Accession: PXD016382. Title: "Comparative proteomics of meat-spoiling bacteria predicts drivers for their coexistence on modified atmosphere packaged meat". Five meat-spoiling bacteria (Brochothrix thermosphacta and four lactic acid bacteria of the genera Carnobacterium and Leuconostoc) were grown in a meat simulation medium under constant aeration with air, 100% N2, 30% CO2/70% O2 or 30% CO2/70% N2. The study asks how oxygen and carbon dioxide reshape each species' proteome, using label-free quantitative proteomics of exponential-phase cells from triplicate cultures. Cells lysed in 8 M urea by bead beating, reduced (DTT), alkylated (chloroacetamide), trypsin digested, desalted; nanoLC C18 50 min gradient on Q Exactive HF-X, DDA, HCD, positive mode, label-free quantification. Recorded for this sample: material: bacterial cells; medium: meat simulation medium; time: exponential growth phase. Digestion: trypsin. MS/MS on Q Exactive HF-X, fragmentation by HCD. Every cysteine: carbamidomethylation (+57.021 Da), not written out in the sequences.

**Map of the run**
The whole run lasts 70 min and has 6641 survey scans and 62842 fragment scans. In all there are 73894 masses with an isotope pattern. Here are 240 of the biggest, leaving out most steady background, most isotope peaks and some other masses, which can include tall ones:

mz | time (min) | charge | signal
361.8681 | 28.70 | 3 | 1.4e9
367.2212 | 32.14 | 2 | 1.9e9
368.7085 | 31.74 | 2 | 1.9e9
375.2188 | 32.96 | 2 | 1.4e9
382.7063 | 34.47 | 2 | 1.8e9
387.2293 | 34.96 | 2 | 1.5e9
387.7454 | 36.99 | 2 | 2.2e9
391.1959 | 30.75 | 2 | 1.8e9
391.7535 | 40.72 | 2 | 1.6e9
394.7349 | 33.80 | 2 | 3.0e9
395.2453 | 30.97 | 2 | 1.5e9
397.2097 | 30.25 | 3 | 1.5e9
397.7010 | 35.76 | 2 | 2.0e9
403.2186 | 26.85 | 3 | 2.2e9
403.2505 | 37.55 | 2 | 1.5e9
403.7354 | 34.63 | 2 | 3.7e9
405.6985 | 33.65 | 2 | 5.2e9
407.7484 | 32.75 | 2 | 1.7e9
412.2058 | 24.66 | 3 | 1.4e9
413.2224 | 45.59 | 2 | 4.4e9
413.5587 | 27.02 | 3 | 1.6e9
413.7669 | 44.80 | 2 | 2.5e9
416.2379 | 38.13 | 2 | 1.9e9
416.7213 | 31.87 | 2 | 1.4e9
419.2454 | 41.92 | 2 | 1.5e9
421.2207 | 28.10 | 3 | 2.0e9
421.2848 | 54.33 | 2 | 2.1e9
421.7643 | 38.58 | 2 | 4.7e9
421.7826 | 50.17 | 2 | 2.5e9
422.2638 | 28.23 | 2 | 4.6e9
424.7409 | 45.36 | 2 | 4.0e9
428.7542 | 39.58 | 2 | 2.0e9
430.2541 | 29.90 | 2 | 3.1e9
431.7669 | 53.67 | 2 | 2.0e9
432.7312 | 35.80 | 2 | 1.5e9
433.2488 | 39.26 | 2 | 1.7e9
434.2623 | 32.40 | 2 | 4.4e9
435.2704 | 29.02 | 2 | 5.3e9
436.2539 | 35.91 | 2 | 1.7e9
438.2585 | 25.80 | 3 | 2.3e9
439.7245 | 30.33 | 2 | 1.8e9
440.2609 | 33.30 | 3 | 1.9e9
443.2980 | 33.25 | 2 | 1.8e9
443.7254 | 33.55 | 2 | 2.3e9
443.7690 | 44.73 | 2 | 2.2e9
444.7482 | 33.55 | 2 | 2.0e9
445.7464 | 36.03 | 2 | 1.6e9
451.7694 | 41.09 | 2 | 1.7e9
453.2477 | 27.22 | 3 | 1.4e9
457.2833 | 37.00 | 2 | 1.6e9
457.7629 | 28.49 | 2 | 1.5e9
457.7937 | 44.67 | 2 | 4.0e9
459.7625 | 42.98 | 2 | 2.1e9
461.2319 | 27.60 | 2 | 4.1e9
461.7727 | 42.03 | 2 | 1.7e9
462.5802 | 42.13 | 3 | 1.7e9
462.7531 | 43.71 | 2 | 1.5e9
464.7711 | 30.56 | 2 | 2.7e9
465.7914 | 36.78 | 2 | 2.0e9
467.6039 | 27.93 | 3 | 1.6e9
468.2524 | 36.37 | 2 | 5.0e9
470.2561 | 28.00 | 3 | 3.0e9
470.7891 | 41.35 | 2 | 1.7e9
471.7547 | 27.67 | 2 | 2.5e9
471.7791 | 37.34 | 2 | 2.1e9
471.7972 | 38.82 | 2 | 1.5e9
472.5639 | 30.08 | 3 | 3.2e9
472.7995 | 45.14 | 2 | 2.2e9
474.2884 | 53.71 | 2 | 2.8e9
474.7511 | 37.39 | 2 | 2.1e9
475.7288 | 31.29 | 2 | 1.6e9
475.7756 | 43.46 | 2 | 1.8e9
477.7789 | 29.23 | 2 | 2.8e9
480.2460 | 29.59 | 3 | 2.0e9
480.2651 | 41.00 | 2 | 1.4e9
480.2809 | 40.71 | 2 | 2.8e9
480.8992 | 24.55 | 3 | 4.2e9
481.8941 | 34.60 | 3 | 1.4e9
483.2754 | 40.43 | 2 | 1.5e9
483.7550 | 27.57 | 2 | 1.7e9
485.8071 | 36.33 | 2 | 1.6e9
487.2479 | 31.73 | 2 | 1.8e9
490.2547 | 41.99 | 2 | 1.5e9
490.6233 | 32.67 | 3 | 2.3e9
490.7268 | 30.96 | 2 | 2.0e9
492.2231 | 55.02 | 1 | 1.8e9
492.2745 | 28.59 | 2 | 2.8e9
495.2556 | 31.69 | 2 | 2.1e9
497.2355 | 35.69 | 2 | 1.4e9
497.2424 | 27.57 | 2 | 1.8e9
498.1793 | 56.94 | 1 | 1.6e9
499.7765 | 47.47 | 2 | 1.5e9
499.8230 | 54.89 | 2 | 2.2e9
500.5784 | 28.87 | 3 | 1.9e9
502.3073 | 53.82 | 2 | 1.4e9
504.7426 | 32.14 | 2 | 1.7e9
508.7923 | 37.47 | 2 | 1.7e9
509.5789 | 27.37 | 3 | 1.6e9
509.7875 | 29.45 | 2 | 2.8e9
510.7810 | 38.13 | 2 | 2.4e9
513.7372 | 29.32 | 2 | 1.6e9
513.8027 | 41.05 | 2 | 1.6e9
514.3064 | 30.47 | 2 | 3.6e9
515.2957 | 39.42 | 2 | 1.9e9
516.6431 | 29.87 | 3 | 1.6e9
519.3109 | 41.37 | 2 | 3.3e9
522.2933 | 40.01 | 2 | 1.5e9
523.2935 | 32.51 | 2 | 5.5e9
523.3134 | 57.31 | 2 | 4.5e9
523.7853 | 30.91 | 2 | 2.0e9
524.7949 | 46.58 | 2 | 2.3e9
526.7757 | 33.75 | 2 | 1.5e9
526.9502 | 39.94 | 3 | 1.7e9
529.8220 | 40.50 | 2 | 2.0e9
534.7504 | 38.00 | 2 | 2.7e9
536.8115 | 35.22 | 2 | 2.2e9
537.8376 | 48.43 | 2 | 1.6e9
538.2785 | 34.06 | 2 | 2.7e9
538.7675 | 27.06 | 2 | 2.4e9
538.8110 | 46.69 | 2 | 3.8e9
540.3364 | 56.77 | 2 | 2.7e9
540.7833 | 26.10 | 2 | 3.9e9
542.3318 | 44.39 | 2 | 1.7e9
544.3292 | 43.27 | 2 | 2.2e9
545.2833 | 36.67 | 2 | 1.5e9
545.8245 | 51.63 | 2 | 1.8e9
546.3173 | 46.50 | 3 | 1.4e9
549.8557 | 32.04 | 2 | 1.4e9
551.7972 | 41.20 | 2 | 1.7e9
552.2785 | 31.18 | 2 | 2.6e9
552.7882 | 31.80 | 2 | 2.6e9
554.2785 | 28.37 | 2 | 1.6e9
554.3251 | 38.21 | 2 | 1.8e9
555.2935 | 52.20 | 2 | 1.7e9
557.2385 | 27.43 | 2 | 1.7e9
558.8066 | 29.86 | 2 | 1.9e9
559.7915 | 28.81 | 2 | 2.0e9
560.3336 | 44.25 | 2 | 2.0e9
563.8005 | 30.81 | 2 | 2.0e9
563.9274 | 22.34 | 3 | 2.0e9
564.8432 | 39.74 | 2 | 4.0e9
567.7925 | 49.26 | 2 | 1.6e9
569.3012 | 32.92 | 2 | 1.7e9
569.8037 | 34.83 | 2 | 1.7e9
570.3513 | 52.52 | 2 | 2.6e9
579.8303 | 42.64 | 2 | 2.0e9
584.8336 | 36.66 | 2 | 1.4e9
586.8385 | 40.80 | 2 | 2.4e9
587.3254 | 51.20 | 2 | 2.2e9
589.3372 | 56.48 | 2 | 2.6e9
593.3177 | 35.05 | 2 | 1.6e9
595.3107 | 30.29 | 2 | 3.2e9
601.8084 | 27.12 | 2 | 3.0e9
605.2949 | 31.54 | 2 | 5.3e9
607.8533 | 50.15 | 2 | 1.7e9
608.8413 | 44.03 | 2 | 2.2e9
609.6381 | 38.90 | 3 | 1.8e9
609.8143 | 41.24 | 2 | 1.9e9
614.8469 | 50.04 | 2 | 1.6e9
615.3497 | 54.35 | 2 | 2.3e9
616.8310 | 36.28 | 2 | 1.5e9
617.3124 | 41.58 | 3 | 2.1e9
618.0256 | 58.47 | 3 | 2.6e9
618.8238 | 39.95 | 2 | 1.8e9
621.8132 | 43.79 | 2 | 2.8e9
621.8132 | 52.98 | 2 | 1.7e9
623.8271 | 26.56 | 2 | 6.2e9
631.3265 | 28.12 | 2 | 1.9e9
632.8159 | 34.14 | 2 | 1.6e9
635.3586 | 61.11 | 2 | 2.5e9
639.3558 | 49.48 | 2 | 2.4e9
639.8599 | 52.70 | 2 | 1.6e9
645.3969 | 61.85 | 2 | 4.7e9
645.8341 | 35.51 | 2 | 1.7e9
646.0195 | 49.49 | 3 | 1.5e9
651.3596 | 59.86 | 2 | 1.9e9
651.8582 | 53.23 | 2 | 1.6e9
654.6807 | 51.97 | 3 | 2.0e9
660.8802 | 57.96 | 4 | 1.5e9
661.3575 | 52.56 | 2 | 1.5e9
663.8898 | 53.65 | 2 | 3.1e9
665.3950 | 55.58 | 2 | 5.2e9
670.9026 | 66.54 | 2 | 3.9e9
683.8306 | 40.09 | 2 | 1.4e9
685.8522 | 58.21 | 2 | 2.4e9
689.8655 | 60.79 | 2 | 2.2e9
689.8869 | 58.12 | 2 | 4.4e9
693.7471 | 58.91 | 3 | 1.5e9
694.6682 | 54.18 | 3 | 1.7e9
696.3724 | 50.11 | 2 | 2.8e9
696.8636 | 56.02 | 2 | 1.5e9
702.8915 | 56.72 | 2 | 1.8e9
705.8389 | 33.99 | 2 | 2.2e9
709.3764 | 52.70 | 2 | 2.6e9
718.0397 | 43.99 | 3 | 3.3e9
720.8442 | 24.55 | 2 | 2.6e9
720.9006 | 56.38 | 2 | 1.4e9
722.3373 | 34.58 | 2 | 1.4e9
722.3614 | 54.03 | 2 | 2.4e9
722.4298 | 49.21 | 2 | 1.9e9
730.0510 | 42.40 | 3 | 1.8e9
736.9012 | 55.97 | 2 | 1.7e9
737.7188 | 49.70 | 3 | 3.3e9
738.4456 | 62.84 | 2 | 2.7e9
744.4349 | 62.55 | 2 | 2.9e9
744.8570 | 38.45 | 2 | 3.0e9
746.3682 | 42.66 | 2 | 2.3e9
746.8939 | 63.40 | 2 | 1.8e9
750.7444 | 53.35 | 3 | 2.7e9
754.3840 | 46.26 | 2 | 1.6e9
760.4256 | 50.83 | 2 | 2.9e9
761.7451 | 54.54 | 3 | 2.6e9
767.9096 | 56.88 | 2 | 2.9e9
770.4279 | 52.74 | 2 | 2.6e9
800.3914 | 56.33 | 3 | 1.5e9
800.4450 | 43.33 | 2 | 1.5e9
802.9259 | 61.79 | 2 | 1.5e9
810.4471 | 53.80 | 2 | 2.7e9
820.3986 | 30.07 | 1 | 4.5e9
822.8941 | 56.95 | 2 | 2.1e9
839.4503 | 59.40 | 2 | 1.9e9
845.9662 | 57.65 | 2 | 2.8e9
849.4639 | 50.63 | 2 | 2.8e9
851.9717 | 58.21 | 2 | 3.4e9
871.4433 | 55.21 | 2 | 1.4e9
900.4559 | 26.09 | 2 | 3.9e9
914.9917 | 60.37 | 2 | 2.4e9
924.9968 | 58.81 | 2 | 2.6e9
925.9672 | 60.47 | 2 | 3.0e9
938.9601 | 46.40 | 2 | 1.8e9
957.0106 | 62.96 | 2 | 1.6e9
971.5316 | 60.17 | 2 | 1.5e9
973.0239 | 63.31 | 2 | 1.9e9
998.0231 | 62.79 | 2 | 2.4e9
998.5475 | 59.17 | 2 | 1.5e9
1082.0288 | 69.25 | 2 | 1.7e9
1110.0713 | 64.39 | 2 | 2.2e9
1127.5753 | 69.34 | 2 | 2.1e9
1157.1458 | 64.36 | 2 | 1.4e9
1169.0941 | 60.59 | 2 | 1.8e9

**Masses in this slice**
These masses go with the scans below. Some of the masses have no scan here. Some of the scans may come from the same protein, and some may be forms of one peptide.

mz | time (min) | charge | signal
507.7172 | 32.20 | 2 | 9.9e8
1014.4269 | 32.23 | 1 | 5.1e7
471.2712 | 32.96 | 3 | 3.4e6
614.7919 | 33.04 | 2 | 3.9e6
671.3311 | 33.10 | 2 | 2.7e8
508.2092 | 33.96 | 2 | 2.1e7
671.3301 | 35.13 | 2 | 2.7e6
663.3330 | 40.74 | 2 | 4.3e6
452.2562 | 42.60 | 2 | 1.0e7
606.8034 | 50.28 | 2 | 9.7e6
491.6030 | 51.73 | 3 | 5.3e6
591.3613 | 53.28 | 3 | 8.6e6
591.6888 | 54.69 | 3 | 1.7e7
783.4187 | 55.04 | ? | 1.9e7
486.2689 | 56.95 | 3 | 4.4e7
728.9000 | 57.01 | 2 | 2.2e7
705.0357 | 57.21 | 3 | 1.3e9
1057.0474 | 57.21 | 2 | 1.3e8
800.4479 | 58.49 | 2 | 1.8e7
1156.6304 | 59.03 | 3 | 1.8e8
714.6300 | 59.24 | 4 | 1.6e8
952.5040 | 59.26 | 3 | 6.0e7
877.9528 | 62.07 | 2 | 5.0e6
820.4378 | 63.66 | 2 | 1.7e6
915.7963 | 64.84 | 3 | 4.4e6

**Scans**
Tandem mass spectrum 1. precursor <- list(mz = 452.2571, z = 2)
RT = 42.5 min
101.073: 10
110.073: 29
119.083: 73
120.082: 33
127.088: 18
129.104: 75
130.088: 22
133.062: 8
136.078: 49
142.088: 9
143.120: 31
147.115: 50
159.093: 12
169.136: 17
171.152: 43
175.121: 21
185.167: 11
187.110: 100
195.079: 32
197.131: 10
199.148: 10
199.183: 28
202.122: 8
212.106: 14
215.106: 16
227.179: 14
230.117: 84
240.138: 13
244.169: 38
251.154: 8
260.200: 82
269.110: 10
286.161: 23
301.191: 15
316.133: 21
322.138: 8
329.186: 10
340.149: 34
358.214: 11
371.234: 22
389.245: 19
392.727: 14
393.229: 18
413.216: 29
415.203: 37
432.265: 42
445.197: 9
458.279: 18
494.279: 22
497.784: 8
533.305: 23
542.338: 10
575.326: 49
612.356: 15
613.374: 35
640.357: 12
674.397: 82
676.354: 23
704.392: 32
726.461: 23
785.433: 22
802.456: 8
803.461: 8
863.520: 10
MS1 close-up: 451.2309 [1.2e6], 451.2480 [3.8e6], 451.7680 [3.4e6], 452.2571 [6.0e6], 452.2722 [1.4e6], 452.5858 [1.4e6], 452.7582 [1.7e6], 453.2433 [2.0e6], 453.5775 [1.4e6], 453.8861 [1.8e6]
Likeliest peptide: TQVWEIK
Estimated probability: 0.99
Lower-ranked matches: none in contention
Source protein: PaaI family thioesterase (RAK27_11545, A0AAW9K0N0)
Annotated peaks:
230.117  b2
674.397  y5
260.200  y2
129.104  y1-H2O
147.115  y1
575.326  y4
415.203  internal VWE
785.433  y6-NH3
371.234  y3-H2O
130.088  y1-NH3
389.245  y3
301.191  a3
392.727  y6-H2O++
212.106  b2-H2O
159.093  W immonium
329.186  b3
101.073  Q immonium
803.461  y6 isotope
202.122  a2
802.456  y6

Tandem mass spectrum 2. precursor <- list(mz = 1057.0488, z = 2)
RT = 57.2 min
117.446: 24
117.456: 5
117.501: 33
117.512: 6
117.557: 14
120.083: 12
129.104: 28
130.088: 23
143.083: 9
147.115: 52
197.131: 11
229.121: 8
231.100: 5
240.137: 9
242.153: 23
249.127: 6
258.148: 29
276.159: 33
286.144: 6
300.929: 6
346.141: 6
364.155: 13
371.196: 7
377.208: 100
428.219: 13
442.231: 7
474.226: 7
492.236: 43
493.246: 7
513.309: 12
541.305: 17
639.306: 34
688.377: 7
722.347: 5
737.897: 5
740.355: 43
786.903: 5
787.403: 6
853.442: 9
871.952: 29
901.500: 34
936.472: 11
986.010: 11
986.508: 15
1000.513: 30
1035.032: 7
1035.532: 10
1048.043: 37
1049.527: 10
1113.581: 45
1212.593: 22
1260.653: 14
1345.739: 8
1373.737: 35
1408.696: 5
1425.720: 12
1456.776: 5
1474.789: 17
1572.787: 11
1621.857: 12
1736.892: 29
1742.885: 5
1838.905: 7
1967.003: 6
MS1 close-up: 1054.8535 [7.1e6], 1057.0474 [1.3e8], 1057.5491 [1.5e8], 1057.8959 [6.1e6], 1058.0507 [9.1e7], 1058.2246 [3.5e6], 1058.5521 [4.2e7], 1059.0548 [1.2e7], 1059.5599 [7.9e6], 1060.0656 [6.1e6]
Likeliest peptide: AAVEGLFGRPDFITFDTEK
Estimated probability: 0.99
Lower-ranked matches: none in contention
Source protein: Small ribosomal subunit protein uS4 (rpsD, A0AAW9JZZ5)
Annotated peaks:
377.208  y3
147.115  y1
1113.581  b11
492.236  y4
740.355  y6
1048.043  parent-H2O++
1373.737  b13
901.500  b9
639.306  y5
276.159  y2
1000.513  y8
871.952  y15++
1736.892  b16
258.148  y2-H2O
129.104  y1-H2O
242.153  b3
130.088  y1-NH3
1212.593  y10
541.305  b6
1474.789  b14
986.508  y17++ isotope
1260.653  b12
364.155  internal TFD
428.219  b5
513.309  a6
1621.857  b15
1425.720  y12
120.083  F immonium
986.010  y17++
1572.787  y13
936.472  y16++
143.083  b2
853.442  y7
1345.739  a13
229.121  internal VE
688.377  b7
371.196  b4
474.226  y4-H2O
249.127  internal TF
346.141  internal TFD-H2O
286.144  internal VEG
787.403  y13++ isotope
1456.776  b14-H2O
1742.885  y15
1408.696  y12-NH3
786.903  y13++
737.897  b14++
231.100  internal TE
722.347  y6-H2O

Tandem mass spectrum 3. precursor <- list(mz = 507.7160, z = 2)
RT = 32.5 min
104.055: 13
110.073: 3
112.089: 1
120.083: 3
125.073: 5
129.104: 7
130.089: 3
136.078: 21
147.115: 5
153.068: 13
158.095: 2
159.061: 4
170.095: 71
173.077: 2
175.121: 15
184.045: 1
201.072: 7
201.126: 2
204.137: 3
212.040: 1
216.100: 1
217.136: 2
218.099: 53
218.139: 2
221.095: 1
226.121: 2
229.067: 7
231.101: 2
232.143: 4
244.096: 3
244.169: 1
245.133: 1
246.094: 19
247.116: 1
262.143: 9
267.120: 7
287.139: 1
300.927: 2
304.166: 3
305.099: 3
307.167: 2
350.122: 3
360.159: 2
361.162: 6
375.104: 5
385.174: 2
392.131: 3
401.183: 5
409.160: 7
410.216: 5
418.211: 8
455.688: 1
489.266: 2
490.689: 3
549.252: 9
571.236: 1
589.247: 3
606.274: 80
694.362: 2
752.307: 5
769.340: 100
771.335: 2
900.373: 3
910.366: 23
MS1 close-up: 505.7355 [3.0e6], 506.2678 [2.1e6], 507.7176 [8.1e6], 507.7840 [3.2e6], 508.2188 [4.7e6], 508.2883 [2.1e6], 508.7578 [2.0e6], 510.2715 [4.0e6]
Likeliest peptide: NMYGMNER
Estimated probability: 0.99
Lower-ranked matches: none in contention
Source protein: Small ribosomal subunit protein uS4 (rpsD, A0AAW9JZZ5)
Annotated peaks:
769.340  y6
606.274  y5
218.099  a2
136.078  Y immonium
246.094  b2
175.121  y1
104.055  M immonium
549.252  y4
418.211  y3
229.067  b2-NH3
409.160  b3
752.307  y6-NH3
401.183  y3-NH3
589.247  y5-NH3
244.096  internal NE
392.131  b3-NH3
304.166  y2
158.095  y1-NH3
385.174  y6++
287.139  y2-NH3
216.100  internal NE-CO
112.089  R-NH3 immonium
221.095  internal YG

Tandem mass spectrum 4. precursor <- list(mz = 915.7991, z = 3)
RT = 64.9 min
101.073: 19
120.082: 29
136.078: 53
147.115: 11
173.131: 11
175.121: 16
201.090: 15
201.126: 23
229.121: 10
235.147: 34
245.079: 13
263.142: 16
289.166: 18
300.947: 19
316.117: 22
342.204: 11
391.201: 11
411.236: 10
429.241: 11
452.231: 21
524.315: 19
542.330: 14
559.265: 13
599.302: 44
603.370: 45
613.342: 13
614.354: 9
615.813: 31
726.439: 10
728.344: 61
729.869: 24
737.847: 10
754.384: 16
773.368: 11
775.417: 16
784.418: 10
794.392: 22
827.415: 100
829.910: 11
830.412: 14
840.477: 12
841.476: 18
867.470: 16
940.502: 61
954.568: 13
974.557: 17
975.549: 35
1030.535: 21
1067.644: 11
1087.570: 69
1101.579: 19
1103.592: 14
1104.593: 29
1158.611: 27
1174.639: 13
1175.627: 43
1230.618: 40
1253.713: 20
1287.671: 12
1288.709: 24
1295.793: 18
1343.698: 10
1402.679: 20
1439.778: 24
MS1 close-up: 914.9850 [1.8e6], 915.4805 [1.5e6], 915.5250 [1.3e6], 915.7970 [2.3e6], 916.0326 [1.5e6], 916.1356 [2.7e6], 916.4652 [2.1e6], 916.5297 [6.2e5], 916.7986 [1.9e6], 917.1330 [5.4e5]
Likeliest peptide: LPEREELYAEIDEAFIVEFYNR
Estimated probability: 0.99
Lower-ranked matches: none in contention
Source protein: Small ribosomal subunit protein uS4 (rpsD, A0AAW9JZZ5)
Annotated peaks:
827.415  y6
1087.570  y8
940.502  y7
728.344  y5
136.078  Y immonium
599.302  y4
1230.618  b10
615.813  b10++
120.082  F immonium
1158.611  y9
729.869  b12++
794.392  b13++
316.117  internal DEA
452.231  y3
1030.535  b8
1402.679  y11
1101.579  b9
289.166  y2
175.121  y1
754.384  b6
867.470  b7
201.090  internal AE
830.412  b14++ isotope
245.079  internal DE
829.910  b14++
342.204  internal IVE
1343.698  b11
229.121  internal ID
Likely co-fragmented peptide: TVLDLLAEGNTVPFIAR/2 at m/z 915.02, with b2 201.126, b4 429.241, y5 603.370, y9 974.557, y10 1103.592, y11 1174.639

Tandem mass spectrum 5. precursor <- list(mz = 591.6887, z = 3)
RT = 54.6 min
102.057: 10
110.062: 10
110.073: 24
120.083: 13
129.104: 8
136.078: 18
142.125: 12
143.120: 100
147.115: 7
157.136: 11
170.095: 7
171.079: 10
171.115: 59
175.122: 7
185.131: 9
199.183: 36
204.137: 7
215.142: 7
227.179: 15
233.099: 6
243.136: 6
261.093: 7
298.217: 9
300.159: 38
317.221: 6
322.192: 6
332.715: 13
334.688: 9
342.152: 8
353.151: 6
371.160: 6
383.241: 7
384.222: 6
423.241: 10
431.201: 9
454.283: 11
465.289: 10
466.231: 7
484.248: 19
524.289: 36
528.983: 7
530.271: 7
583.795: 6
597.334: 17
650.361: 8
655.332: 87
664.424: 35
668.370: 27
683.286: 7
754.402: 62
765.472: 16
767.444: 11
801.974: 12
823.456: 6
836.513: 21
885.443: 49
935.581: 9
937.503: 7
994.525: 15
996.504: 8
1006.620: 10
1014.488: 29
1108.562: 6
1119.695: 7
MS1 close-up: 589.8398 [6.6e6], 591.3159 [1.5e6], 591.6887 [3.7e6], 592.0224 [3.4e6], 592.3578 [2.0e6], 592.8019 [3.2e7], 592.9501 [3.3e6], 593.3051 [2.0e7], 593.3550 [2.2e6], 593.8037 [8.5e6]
Likeliest peptide: AVPN[Deamidated]GTIIAVATPLHIGK
Estimated probability: 0.90
Lower-ranked matches: none in contention
Source protein: PaaI family thioesterase (RAK27_11545, A0AAW9K0N0)
Annotated peaks:
143.120  a2
171.115  b2
664.424  y6
110.073  H immonium
836.513  y8
484.248  internal PN[Deamidated]GTI
597.334  internal PN[Deamidated]GTII
765.472  y7
332.715  y6++
801.974  y16++
454.283  y4
767.444  b8
1006.620  y10
298.217  internal IIA
935.581  y9
129.104  y1-H2O
147.115  y1
383.241  y7++
204.137  y2
1119.695  y11
317.221  y3
371.160  internal PN[Deamidated]GT

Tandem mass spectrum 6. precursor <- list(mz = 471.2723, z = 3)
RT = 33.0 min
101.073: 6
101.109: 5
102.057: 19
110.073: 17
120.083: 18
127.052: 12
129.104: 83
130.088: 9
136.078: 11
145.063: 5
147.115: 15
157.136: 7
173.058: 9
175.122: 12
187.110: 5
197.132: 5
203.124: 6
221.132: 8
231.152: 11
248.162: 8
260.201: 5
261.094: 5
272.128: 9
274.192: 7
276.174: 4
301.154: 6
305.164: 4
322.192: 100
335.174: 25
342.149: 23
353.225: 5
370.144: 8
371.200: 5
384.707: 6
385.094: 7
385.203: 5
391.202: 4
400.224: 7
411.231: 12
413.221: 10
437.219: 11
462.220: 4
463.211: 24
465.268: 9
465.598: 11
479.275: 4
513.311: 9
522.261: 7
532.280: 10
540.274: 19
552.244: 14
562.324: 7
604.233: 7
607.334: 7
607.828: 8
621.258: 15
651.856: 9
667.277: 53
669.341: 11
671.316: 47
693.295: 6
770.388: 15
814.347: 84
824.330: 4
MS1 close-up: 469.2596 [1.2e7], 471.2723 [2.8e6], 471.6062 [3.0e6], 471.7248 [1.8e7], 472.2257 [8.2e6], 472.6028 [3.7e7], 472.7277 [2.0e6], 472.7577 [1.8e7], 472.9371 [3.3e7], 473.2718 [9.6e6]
Likeliest peptide: QLVNHGHILVD[Dehydrated]GK
Estimated probability: 0.40
Lower-ranked matches: another sequence or form, probability 0.60
Source protein: Small ribosomal subunit protein uS4 (rpsD, A0AAW9JZZ5), if the peptide is right
Annotated peaks:
129.104  y1-H2O
110.073  H immonium
147.115  y1
465.598  parent-NH3+++
465.268  parent-H2O+++
513.311  y5
130.088  y1-NH3
400.224  y4
101.073  a1
301.154  y3
384.707  b7-H2O++
101.109  K immonium
187.110  y2-NH3
479.275  y9++

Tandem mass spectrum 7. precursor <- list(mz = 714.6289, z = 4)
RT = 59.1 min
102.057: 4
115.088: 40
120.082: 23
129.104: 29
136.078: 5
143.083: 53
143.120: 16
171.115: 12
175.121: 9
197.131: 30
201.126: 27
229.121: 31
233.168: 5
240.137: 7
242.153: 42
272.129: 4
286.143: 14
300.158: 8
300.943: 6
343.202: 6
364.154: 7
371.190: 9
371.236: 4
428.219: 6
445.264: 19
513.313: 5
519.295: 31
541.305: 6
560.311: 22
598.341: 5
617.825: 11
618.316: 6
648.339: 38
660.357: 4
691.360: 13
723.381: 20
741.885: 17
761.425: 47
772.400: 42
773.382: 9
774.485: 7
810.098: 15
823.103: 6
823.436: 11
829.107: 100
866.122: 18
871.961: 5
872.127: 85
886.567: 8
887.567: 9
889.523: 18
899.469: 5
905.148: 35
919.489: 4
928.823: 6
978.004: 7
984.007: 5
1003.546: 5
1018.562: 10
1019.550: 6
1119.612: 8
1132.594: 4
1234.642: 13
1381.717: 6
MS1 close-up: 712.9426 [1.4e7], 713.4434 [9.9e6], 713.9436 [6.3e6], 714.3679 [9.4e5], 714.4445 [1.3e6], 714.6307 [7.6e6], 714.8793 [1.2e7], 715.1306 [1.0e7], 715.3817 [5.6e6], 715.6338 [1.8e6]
Against scan 2, the neutral mass is about 742.40 Da heavier. Recurring here: scan 2's b2, b3, b5 and b6. Shifted by that mass: scan 2's y1 to 889.523 (y8 here), y2 to 1018.562 (y9 here), y3 to 1119.612 (y10 here), y4 to 1234.642 (y11 here), y5 to 1381.717 (y12 here).
Likeliest peptide: AAVEGLFGRPDFITFDTEKLEGSLSR
Estimated probability: 0.99
Lower-ranked matches: none in contention
Source protein: Small ribosomal subunit protein uS4 (rpsD, A0AAW9JZZ5)
Annotated peaks:
829.107  y22+++
872.127  y23+++
143.083  b2
761.425  y7
772.400  y20+++
242.153  b3
115.088  a2
648.339  y6
905.148  y24+++
519.295  y5
229.121  internal VE
201.126  internal SL
120.082  F immonium
560.311  y10++
723.381  y19+++
445.264  y8++
889.523  y8
741.885  y13++
143.120  internal AV-CO
810.098  y21+++
286.143  internal VEG
691.360  y12++
1234.642  y11
171.115  internal AV
617.825  y11++
1018.562  y9
175.121  y1
1119.612  y10
300.158  internal AVE
978.004  y17++
364.154  internal TFD
928.823  y25+++
541.305  b6
428.219  b5
1381.717  y12
871.961  y15++
513.313  a6
102.057  E immonium
371.236  internal EKL

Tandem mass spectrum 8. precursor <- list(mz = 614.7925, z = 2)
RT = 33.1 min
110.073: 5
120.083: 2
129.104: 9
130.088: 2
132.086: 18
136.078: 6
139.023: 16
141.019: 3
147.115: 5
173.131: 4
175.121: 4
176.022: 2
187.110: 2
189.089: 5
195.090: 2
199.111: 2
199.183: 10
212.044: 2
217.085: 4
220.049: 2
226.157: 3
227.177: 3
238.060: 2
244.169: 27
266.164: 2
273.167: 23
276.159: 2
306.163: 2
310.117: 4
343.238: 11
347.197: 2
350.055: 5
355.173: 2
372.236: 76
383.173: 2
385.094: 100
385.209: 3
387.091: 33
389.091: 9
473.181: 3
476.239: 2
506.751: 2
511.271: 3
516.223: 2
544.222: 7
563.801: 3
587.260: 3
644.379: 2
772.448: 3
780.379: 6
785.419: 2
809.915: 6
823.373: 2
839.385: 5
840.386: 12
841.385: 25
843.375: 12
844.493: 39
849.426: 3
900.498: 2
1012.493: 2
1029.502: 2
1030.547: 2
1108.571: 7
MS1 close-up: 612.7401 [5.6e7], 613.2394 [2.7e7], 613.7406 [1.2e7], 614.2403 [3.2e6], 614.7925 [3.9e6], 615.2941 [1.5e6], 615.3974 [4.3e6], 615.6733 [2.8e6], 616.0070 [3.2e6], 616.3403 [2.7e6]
Likeliest peptide: SEYGM[Oxidation]QLQEK
Estimated probability: 0.35
Lower-ranked matches: another sequence or form, probability 0.65
Source protein: Small ribosomal subunit protein uS4 (rpsD, A0AAW9JZZ5), if the peptide is right
Annotated peaks:
129.104  y1-H2O
136.078  Y immonium
147.115  y1
189.089  a2
217.085  b2
849.426  y7
1012.493  y8
276.159  y2
130.088  y1-NH3
506.751  y8++

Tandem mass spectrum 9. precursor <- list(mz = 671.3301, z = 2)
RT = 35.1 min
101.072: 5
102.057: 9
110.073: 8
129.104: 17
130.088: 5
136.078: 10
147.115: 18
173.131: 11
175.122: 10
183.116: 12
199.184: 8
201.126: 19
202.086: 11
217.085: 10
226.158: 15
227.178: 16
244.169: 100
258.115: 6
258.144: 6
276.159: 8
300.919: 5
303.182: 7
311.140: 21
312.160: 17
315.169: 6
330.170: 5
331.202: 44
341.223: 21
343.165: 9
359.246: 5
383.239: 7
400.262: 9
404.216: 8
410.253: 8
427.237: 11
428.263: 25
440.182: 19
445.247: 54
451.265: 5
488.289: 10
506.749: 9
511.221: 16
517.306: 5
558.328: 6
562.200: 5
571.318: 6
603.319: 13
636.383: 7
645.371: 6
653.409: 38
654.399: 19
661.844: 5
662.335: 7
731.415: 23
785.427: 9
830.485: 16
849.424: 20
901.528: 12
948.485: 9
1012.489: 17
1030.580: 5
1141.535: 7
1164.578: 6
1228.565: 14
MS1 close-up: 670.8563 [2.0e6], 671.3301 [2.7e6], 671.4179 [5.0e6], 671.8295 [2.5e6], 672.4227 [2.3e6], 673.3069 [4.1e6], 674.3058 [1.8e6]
Likeliest peptide: ISEYGM[Oxidation]QLQEK
Estimated probability: 0.99
Lower-ranked matches: none in contention
Source protein: Small ribosomal subunit protein uS4 (rpsD, A0AAW9JZZ5)
Annotated peaks:
849.424  y7
201.126  b2
147.115  y1
312.160  b3-H2O
1012.489  y8
129.104  y1-H2O
1228.565  y10
183.116  b2-H2O
173.131  a2
136.078  Y immonium
785.427  y7-CH4SO
948.485  y8-CH4SO
506.749  y8++
102.057  E immonium
404.216  y3
276.159  y2
1141.535  y9
645.371  y5
130.088  y1-NH3
517.306  y4
101.072  Q immonium
330.170  b3

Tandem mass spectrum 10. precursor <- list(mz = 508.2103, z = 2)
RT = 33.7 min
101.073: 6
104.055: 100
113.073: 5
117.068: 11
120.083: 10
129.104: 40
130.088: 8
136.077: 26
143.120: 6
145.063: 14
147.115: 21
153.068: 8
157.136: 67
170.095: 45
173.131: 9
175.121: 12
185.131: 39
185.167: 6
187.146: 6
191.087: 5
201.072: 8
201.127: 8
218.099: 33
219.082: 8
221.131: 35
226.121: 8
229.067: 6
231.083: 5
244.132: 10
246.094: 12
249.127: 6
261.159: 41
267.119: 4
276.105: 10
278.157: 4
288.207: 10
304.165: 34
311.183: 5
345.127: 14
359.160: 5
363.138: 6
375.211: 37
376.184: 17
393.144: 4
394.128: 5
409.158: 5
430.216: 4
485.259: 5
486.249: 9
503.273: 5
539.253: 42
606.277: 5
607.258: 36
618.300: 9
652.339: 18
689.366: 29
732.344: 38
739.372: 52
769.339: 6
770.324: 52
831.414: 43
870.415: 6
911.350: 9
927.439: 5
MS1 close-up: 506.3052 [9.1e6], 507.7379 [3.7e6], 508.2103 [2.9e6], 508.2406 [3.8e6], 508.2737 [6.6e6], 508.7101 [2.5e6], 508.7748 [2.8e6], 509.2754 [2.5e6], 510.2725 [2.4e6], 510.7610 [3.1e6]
Against scan 3, this peptide measures about 0.99 Da heavier. The peaks in common include scan 3's b2, b3, y1 and y2. Shifted by that mass: that scan's y5 to 607.258, y6 to 770.324.
Likeliest peptide: NMYGMN[Deamidated]ER
Estimated probability: 0.90
Lower-ranked matches: none in contention
Source protein: Small ribosomal subunit protein uS4 (rpsD, A0AAW9JZZ5)
Annotated peaks:
104.055  M immonium
770.324  y6
607.258  y5
304.165  y2
218.099  a2
136.077  Y immonium
175.121  y1
246.094  b2
229.067  b2-NH3
409.158  b3

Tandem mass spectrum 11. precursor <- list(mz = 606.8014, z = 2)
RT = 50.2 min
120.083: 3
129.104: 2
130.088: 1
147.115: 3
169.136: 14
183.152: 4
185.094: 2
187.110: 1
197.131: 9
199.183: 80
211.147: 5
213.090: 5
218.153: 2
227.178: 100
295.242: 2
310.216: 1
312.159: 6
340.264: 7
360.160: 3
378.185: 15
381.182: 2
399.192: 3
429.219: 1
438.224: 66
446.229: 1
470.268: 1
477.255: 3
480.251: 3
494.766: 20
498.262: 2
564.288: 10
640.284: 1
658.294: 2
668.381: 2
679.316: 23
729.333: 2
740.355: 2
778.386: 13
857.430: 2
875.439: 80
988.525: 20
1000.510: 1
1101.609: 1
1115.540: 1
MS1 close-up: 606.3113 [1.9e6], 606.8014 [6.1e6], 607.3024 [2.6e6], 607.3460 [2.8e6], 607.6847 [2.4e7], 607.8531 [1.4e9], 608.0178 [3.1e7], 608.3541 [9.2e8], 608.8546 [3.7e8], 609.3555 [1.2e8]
Compared with scan 2, the neutral mass is about 900.49 Da lighter. Recurring here: scan 2's y1, y6 and y8. Shifted by that mass: that scan's b11 to 213.090 (b2 here), b12 to 360.160 (b3 here).
Likeliest peptide: PDFITFDTEK
Estimated probability: 0.80
Lower-ranked matches: another sequence or form, probability 0.20
Source protein: Small ribosomal subunit protein uS4 (rpsD, A0AAW9JZZ5), if the peptide is right
Annotated peaks:
213.090  b2
147.115  y1
120.083  F immonium
360.160  b3
129.104  y1-H2O
740.355  y6
185.094  a2
130.088  y1-NH3
1000.510  y8
1115.540  y9

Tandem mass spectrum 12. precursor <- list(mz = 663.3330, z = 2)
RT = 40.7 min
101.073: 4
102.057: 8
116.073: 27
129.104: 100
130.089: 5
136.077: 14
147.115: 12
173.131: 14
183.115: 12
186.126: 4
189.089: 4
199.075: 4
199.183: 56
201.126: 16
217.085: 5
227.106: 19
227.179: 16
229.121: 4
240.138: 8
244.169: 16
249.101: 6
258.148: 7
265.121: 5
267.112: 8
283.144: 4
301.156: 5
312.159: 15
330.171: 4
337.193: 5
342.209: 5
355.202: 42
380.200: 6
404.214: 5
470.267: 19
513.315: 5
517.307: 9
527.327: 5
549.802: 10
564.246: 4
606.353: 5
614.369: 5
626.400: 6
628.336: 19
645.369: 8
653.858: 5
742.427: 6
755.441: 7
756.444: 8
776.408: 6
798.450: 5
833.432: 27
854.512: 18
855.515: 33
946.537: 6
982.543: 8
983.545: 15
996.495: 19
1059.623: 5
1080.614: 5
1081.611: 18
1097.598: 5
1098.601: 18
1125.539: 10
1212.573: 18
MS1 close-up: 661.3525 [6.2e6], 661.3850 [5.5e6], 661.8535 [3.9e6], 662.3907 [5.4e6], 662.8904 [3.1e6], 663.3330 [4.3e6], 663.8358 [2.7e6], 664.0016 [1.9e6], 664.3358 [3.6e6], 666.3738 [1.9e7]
Relative to scan 9, the neutral mass is about 15.99 Da lighter. Shared peaks include that scan's b2, b3, y1, y4 and y5. Moved by the same mass: scan 9's y7 to 833.432, y8 to 996.495, y9 to 1125.539, y10 to 1212.573.
Likeliest peptide: ISEYGMQLQEK
Estimated probability: 0.99
Lower-ranked matches: none in contention
Source protein: Small ribosomal subunit protein uS4 (rpsD, A0AAW9JZZ5)
Annotated peaks:
129.104  y1-H2O
833.432  y7
996.495  y8
628.336  y5-NH3
1212.573  y10
201.126  b2
312.159  b3-H2O
136.077  Y immonium
173.131  a2
183.115  b2-H2O
147.115  y1
1125.539  y9
517.307  y4
102.057  E immonium
645.369  y5
258.148  y2-H2O
776.408  y6
130.089  y1-NH3
101.073  Q immonium
330.171  b3

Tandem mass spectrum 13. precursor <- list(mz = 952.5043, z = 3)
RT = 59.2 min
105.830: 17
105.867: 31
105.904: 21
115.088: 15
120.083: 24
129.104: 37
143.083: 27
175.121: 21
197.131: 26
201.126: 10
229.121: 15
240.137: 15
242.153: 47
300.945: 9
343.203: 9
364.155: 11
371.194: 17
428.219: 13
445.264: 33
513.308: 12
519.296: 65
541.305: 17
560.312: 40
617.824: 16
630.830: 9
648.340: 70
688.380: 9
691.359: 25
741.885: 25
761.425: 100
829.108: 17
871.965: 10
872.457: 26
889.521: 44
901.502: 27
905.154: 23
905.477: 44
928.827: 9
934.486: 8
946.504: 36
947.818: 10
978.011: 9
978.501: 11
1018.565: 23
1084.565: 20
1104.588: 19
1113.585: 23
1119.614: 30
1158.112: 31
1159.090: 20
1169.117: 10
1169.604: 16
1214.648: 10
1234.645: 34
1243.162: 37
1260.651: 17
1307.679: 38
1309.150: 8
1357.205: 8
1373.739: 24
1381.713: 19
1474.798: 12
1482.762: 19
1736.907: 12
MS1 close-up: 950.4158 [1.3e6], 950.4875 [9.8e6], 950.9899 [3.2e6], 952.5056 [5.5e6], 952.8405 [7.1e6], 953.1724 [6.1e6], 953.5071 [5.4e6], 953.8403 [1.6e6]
Same neutral mass as scan 7, in a different charge state and at about the same time. The peaks in common include that scan's y11, y11++, y12, y12++, y13++, y15++, y17++ and y25+++.
Likeliest peptide: AAVEGLFGRPDFITFDTEKLEGSLSR
Estimated probability: 0.99
Lower-ranked matches: none in contention
Source protein: Small ribosomal subunit protein uS4 (rpsD, A0AAW9JZZ5)
Annotated peaks:
761.425  y7
648.340  y6
519.296  y5
242.153  b3
889.521  y8
560.312  y10++
1307.679  y23++
1243.162  y22++
946.504  parent-H2O+++
1234.645  y11
445.264  y8++
1158.112  y20++
1119.614  y10
901.502  b9
143.083  b2
741.885  y13++
691.359  y12++
120.083  F immonium
1373.739  b13
1113.585  b11
1018.565  y9
175.121  y1
1084.565  y19++
1381.713  y12
1104.588  b20++
1482.762  y13
371.194  b4
1260.651  b12
541.305  b6
617.824  y11++
229.121  internal VE
115.088  a2
428.219  b5
1474.798  b14
513.308  a6
364.155  internal TFD
871.965  y15++
1214.648  y21++
1169.117  b21++
201.126  internal SL
688.380  b7
343.203  a4
630.830  b12++
978.011  y17++
928.827  y25+++
1357.205  y24++

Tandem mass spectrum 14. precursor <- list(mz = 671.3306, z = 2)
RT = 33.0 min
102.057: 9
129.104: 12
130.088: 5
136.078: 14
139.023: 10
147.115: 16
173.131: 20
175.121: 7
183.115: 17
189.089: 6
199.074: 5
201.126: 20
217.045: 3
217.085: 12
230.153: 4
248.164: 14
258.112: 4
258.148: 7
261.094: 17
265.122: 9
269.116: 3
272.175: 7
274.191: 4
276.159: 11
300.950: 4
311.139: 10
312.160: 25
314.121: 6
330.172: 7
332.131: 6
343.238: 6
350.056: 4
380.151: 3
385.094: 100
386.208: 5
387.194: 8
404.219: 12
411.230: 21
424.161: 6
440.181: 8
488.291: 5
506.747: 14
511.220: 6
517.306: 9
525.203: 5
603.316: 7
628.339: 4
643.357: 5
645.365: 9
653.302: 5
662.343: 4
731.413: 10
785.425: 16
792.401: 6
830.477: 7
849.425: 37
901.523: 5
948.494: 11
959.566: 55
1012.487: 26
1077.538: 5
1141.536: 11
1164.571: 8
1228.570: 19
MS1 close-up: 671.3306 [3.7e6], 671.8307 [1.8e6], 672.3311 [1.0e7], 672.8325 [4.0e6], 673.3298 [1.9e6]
The same precursor as scan 9, but 2 min earlier. Recurring here: that scan's y3, y4, y5, y7, y8, y8++, y9 and y10.
Likeliest peptide: ISEYGM[Oxidation]QLQEK
Estimated probability: 0.99
Lower-ranked matches: none in contention
Source protein: Small ribosomal subunit protein uS4 (rpsD, A0AAW9JZZ5)
Annotated peaks:
849.425  y7
1012.487  y8
312.160  b3-H2O
201.126  b2
173.131  a2
1228.570  y10
183.115  b2-H2O
785.425  y7-CH4SO
147.115  y1
136.078  Y immonium
506.747  y8++
129.104  y1-H2O
404.219  y3
948.494  y8-CH4SO
276.159  y2
1141.536  y9
102.057  E immonium
517.306  y4
645.365  y5
1164.571  y10-CH4SO
387.194  y3-NH3
330.172  b3
258.148  y2-H2O
792.401  y6
386.208  y3-H2O
1077.538  y9-CH4SO
130.088  y1-NH3
628.339  y5-NH3
380.151  internal SEY

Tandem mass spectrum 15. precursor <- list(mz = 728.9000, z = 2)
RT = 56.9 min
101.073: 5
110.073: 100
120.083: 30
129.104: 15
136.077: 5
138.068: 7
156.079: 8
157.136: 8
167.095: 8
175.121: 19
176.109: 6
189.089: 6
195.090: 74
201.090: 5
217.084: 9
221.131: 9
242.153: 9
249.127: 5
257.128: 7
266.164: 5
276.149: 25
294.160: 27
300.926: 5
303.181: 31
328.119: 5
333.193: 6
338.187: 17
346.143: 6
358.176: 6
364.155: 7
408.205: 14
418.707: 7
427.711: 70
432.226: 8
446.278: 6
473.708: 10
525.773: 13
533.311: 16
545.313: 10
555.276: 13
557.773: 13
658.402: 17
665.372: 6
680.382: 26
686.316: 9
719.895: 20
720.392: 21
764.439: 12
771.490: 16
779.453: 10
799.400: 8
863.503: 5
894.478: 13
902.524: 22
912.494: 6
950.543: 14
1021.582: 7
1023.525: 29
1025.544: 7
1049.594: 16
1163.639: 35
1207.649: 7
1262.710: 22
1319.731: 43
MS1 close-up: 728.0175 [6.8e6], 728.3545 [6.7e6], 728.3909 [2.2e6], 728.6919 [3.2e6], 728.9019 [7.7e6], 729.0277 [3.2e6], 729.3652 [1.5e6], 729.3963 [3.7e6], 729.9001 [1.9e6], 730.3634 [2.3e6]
Likeliest peptide: HGVNFMILLEQR
Estimated probability: 0.99
Lower-ranked matches: none in contention
Source protein: Small ribosomal subunit protein uS4 (rpsD, A0AAW9JZZ5)
Annotated peaks:
110.073  H immonium
195.090  b2
1319.731  y11
1163.639  y9
303.181  y2
120.083  F immonium
294.160  b3
276.149  b3-H2O
902.524  y7
1262.710  y10
720.392  parent-NH3++
719.895  parent-H2O++
175.121  y1
658.402  y5
1049.594  y8
771.490  y6
408.205  b4
894.478  b8-H2O
555.276  b5
545.313  y4
686.316  b6
799.400  b7
432.226  y3
167.095  a2
912.494  b8
101.073  Q immonium
266.164  a3

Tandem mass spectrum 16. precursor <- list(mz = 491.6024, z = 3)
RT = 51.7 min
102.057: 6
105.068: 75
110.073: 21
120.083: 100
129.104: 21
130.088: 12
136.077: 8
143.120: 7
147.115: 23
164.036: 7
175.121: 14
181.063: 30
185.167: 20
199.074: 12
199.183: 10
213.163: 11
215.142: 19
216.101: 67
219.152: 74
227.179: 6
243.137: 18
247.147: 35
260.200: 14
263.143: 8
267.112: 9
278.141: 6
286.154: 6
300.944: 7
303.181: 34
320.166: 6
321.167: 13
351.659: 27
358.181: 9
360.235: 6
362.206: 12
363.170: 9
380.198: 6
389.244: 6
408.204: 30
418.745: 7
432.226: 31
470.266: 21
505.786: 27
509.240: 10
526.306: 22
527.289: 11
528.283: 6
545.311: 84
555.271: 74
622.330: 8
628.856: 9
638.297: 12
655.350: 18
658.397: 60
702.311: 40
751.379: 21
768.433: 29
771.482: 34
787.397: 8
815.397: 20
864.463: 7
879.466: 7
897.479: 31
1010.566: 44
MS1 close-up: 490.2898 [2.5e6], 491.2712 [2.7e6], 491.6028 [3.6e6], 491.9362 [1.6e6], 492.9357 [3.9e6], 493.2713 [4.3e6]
Compared with scan 15, the neutral mass is about 16.00 Da heavier. The peaks in common include scan 15's b4, b5, y1, y2, y3, y4, y5 and y6. Moved by the same mass: scan 15's b6 to 702.311, b7 to 815.397.
Likeliest peptide: HGVNFM[Oxidation]ILLEQR
Estimated probability: 0.99
Lower-ranked matches: none in contention
Source protein: Small ribosomal subunit protein uS4 (rpsD, A0AAW9JZZ5)
Annotated peaks:
120.083  F immonium
545.311  y4
555.271  b5
658.397  y5
702.311  b6
303.181  y2
771.482  y6
432.226  y3
408.204  b4
351.659  b6++
110.073  H immonium
470.266  parent-CH4SO+++
815.397  b7
215.142  internal LE-CO
243.137  internal LE
175.121  y1
199.183  internal IL-CO
787.397  a7
286.154  y2-NH3
102.057  E immonium
227.179  internal IL
528.283  y4-NH3
278.141  b5++

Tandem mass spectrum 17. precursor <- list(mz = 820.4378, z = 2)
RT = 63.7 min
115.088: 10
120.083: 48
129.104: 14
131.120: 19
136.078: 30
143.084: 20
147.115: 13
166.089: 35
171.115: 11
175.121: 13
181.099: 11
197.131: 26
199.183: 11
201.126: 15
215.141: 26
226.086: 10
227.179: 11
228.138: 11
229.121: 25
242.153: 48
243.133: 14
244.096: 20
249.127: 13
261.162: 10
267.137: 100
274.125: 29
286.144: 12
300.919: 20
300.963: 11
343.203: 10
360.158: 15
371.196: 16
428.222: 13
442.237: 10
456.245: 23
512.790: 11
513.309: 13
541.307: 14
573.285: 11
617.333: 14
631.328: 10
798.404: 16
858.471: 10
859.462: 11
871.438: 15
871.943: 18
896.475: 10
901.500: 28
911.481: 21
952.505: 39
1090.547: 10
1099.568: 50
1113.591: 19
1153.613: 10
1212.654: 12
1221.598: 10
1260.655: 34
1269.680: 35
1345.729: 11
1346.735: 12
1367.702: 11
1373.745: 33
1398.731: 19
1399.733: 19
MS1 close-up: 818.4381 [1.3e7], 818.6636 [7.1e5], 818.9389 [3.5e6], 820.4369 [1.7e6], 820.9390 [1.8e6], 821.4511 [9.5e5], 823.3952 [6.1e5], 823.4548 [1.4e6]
Against scan 2, this peptide measures about 473.22 Da lighter. Recurring here: scan 2's b3, b4, b5, b6, b9, b11, b12 and b13. Shifted by that mass: that scan's y5 to 166.089 (y1 here), y6 to 267.137 (y2 here), y12 to 952.505 (y8 here), y13 to 1099.568 (y9 here), y15 to 1269.680 (y11 here).
Likeliest peptide: AAVEGLFGRPDFITF
Estimated probability: 0.99
Lower-ranked matches: none in contention
Source protein: Small ribosomal subunit protein uS4 (rpsD, A0AAW9JZZ5)
Annotated peaks:
267.137  y2
1099.568  y9
242.153  b3
120.083  F immonium
952.505  y8
1269.680  y11
166.089  y1
1260.655  b12
1373.745  b13
901.500  b9
215.141  internal IT
197.131  internal IT-H2O
229.121  internal VE
143.084  b2
1399.733  y12 isotope
1113.591  b11
1398.731  y12
371.196  b4
201.126  internal VE-CO
360.158  internal PDF
541.307  b6
428.222  b5
249.127  y2-H2O
513.309  a6
1212.654  y10
286.144  internal VEG
171.115  internal AV
115.088  a2
261.162  internal LF
343.203  a4

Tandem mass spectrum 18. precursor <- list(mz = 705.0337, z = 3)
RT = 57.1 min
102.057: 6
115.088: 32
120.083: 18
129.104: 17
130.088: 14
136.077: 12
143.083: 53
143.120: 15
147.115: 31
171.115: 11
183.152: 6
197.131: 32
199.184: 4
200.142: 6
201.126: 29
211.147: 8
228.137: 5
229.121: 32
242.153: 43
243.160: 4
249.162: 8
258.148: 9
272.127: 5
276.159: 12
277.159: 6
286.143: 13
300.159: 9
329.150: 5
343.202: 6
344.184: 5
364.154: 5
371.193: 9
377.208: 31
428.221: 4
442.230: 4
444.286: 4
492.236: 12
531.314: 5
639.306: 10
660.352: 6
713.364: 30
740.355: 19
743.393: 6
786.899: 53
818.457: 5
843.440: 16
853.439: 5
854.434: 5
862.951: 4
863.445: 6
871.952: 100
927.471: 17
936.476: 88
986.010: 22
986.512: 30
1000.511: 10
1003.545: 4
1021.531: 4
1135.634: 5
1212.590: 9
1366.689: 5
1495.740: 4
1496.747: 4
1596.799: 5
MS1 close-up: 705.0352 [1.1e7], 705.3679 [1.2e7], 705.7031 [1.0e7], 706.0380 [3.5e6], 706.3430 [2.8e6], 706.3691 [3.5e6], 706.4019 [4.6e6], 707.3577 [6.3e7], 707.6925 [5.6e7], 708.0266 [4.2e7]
The same neutral mass as scan 2, in a different charge state and at about the same time. Recurring here: scan 2's y6, y7, y8, y10, y13++, y15++, y16++ and y17++.
Likeliest peptide: AAVEGLFGRPDFITFDTEK
Estimated probability: 0.99
Lower-ranked matches: none in contention
Source protein: Small ribosomal subunit protein uS4 (rpsD, A0AAW9JZZ5)
Annotated peaks:
871.952  y15++
936.476  y16++
786.899  y13++
143.083  b2
242.153  b3
229.121  internal VE
115.088  a2
147.115  y1
377.208  y3
713.364  y12++
986.512  y17++ isotope
201.126  internal VE-CO
986.010  y17++
740.355  y6
120.083  F immonium
129.104  y1-H2O
927.471  y16-H2O++
843.440  y14++
143.120  internal AV-CO
130.088  y1-NH3
286.143  internal VEG
492.236  y4
276.159  y2
171.115  internal AV
639.306  y5
1000.511  y8
300.159  internal AVE
1212.590  y10
258.148  y2-H2O
371.193  b4
343.202  a4
102.057  E immonium
863.445  y15-NH3++
364.154  internal TFD
853.439  y7
862.951  y15-H2O++
1021.531  y18++
428.221  b5

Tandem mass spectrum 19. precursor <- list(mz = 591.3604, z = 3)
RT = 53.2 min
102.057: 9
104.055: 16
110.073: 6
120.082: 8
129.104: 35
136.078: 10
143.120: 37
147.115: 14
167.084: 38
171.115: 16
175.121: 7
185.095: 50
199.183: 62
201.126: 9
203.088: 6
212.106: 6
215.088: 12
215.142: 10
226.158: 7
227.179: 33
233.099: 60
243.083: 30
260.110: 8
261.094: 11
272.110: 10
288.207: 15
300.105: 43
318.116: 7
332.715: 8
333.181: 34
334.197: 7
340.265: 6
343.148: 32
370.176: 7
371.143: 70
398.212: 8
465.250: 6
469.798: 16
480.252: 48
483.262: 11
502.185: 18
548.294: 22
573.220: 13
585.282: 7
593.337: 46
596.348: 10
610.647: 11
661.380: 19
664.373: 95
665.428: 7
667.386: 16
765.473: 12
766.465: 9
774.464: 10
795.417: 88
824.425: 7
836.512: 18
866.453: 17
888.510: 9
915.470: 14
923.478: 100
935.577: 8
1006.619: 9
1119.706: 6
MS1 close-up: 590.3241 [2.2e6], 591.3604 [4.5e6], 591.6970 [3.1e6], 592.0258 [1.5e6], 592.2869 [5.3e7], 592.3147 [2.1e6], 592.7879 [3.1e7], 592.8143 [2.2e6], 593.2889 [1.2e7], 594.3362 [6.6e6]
Against scan 5, this peptide measures about 0.98 Da lighter. Recurring here: that scan's b2, y1, y6++, y7, y8, y9, y10 and y11.
Likeliest peptide: AVPNGTIIAVATPLHIGK
Estimated probability: 0.90
Lower-ranked matches: none in contention
Source protein: PaaI family thioesterase (RAK27_11545, A0AAW9K0N0)
Annotated peaks:
143.120  a2
129.104  y1-H2O
836.512  y8
171.115  b2
147.115  y1
765.473  y7
1006.619  y10
935.577  y9
332.715  y6++
110.073  H immonium
1119.706  y11
Likely co-fragmented peptide: EMGAMALFGEK/2 at m/z 592.29, with b2 261.094, b3 318.116, y3 333.181, y4 480.252, y5 593.337, y6 664.373, y7 795.417, y8 866.453, y9 923.478

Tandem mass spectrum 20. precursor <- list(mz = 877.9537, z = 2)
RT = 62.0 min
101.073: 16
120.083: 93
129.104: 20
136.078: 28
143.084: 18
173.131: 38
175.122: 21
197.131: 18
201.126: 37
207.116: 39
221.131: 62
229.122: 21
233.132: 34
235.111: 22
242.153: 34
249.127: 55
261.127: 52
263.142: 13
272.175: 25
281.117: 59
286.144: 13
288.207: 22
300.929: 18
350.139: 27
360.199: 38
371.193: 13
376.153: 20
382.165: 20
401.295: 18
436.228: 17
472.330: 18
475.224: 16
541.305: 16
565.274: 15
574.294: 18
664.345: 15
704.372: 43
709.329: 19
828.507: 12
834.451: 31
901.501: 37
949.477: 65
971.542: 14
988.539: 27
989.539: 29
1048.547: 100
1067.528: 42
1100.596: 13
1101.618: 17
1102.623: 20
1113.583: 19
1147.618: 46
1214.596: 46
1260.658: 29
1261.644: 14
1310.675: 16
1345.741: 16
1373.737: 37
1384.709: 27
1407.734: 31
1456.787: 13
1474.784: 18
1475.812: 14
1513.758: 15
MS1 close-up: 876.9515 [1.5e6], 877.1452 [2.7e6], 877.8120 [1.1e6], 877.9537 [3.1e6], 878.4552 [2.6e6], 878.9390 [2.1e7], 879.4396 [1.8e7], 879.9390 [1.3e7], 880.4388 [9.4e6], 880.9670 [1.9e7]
Compared with scan 17, this peptide measures about 115.03 Da heavier. The peaks in common include scan 17's b2, b3, b4, b6, b9, b11, b12 and b13. Shifted by that mass: scan 17's y1 to 281.117 (y2 here), y2 to 382.165 (y3 here), y8 to 1067.528 (y9 here), y9 to 1214.596 (y10 here), y11 to 1384.709 (y12 here).
Likeliest peptide: AAVEGLFGRPDFITFD
Estimated probability: 0.99
Lower-ranked matches: none in contention
Source protein: Small ribosomal subunit protein uS4 (rpsD, A0AAW9JZZ5)
Annotated peaks:
120.083  F immonium
281.117  y2
1214.596  y10
1067.528  y9
1373.737  b13
901.501  b9
242.153  b3
1260.658  b12
1384.709  y12
382.165  y3
1113.583  b11
143.084  b2
1474.784  b14
574.294  internal PDFIT
541.305  b6
1345.741  a13
664.345  y11++
1513.758  y13
371.193  b4
1456.787  b14-H2O
286.144  internal VEG

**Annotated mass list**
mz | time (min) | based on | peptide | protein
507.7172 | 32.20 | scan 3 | NMYGMNER | rpsD
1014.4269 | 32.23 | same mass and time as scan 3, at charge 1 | NMYGMNER | rpsD
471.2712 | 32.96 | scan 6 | QLVNHGHILVD[Dehydrated]GK (only a guess) | rpsD, if the peptide is right
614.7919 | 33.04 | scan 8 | SEYGM[Oxidation]QLQEK (only a guess) | rpsD, if the peptide is right
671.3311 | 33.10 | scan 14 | ISEYGM[Oxidation]QLQEK | rpsD
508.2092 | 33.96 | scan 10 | NMYGMN[Deamidated]ER | rpsD
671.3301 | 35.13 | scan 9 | ISEYGM[Oxidation]QLQEK | rpsD
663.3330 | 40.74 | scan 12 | ISEYGMQLQEK | rpsD
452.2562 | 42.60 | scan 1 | TQVWEIK | PaaI family thioesterase (A0AAW9K0N0)
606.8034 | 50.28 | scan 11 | PDFITFDTEK (uncertain) | rpsD, if the peptide is right
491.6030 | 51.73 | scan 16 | HGVNFM[Oxidation]ILLEQR | rpsD
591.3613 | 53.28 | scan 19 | AVPNGTIIAVATPLHIGK | PaaI family thioesterase (A0AAW9K0N0)
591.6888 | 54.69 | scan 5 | AVPN[Deamidated]GTIIAVATPLHIGK | PaaI family thioesterase (A0AAW9K0N0)
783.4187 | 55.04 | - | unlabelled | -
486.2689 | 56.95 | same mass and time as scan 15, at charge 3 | HGVNFMILLEQR | rpsD
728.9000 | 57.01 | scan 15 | HGVNFMILLEQR | rpsD
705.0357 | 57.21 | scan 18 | AAVEGLFGRPDFITFDTEK | rpsD
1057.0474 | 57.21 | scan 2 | AAVEGLFGRPDFITFDTEK | rpsD
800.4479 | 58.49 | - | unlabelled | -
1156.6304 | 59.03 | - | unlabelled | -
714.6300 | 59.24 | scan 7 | AAVEGLFGRPDFITFDTEKLEGSLSR | rpsD
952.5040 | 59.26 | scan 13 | AAVEGLFGRPDFITFDTEKLEGSLSR | rpsD
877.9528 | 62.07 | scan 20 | AAVEGLFGRPDFITFD | rpsD
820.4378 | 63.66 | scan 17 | AAVEGLFGRPDFITF | rpsD
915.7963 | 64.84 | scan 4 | LPEREELYAEIDEAFIVEFYNR | rpsD

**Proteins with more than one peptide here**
- Scans 1, 5 and 19: 2 peptides of PaaI family thioesterase (RAK27_11545, A0AAW9K0N0). These scans cover residues 76-93 and 95-101 of its 122 residues.
- Scans 2, 3, 4, 7, 9, 10, 12, 13, 14, 15, 16, 17, 18 and 20: 8 peptides of Small ribosomal subunit protein uS4 (rpsD, A0AAW9JZZ5). These scans cover residues 44-54, 59-66, 83-94 and 154-201 of its 201 residues. Scans 6, 8 and 11 may belong here too.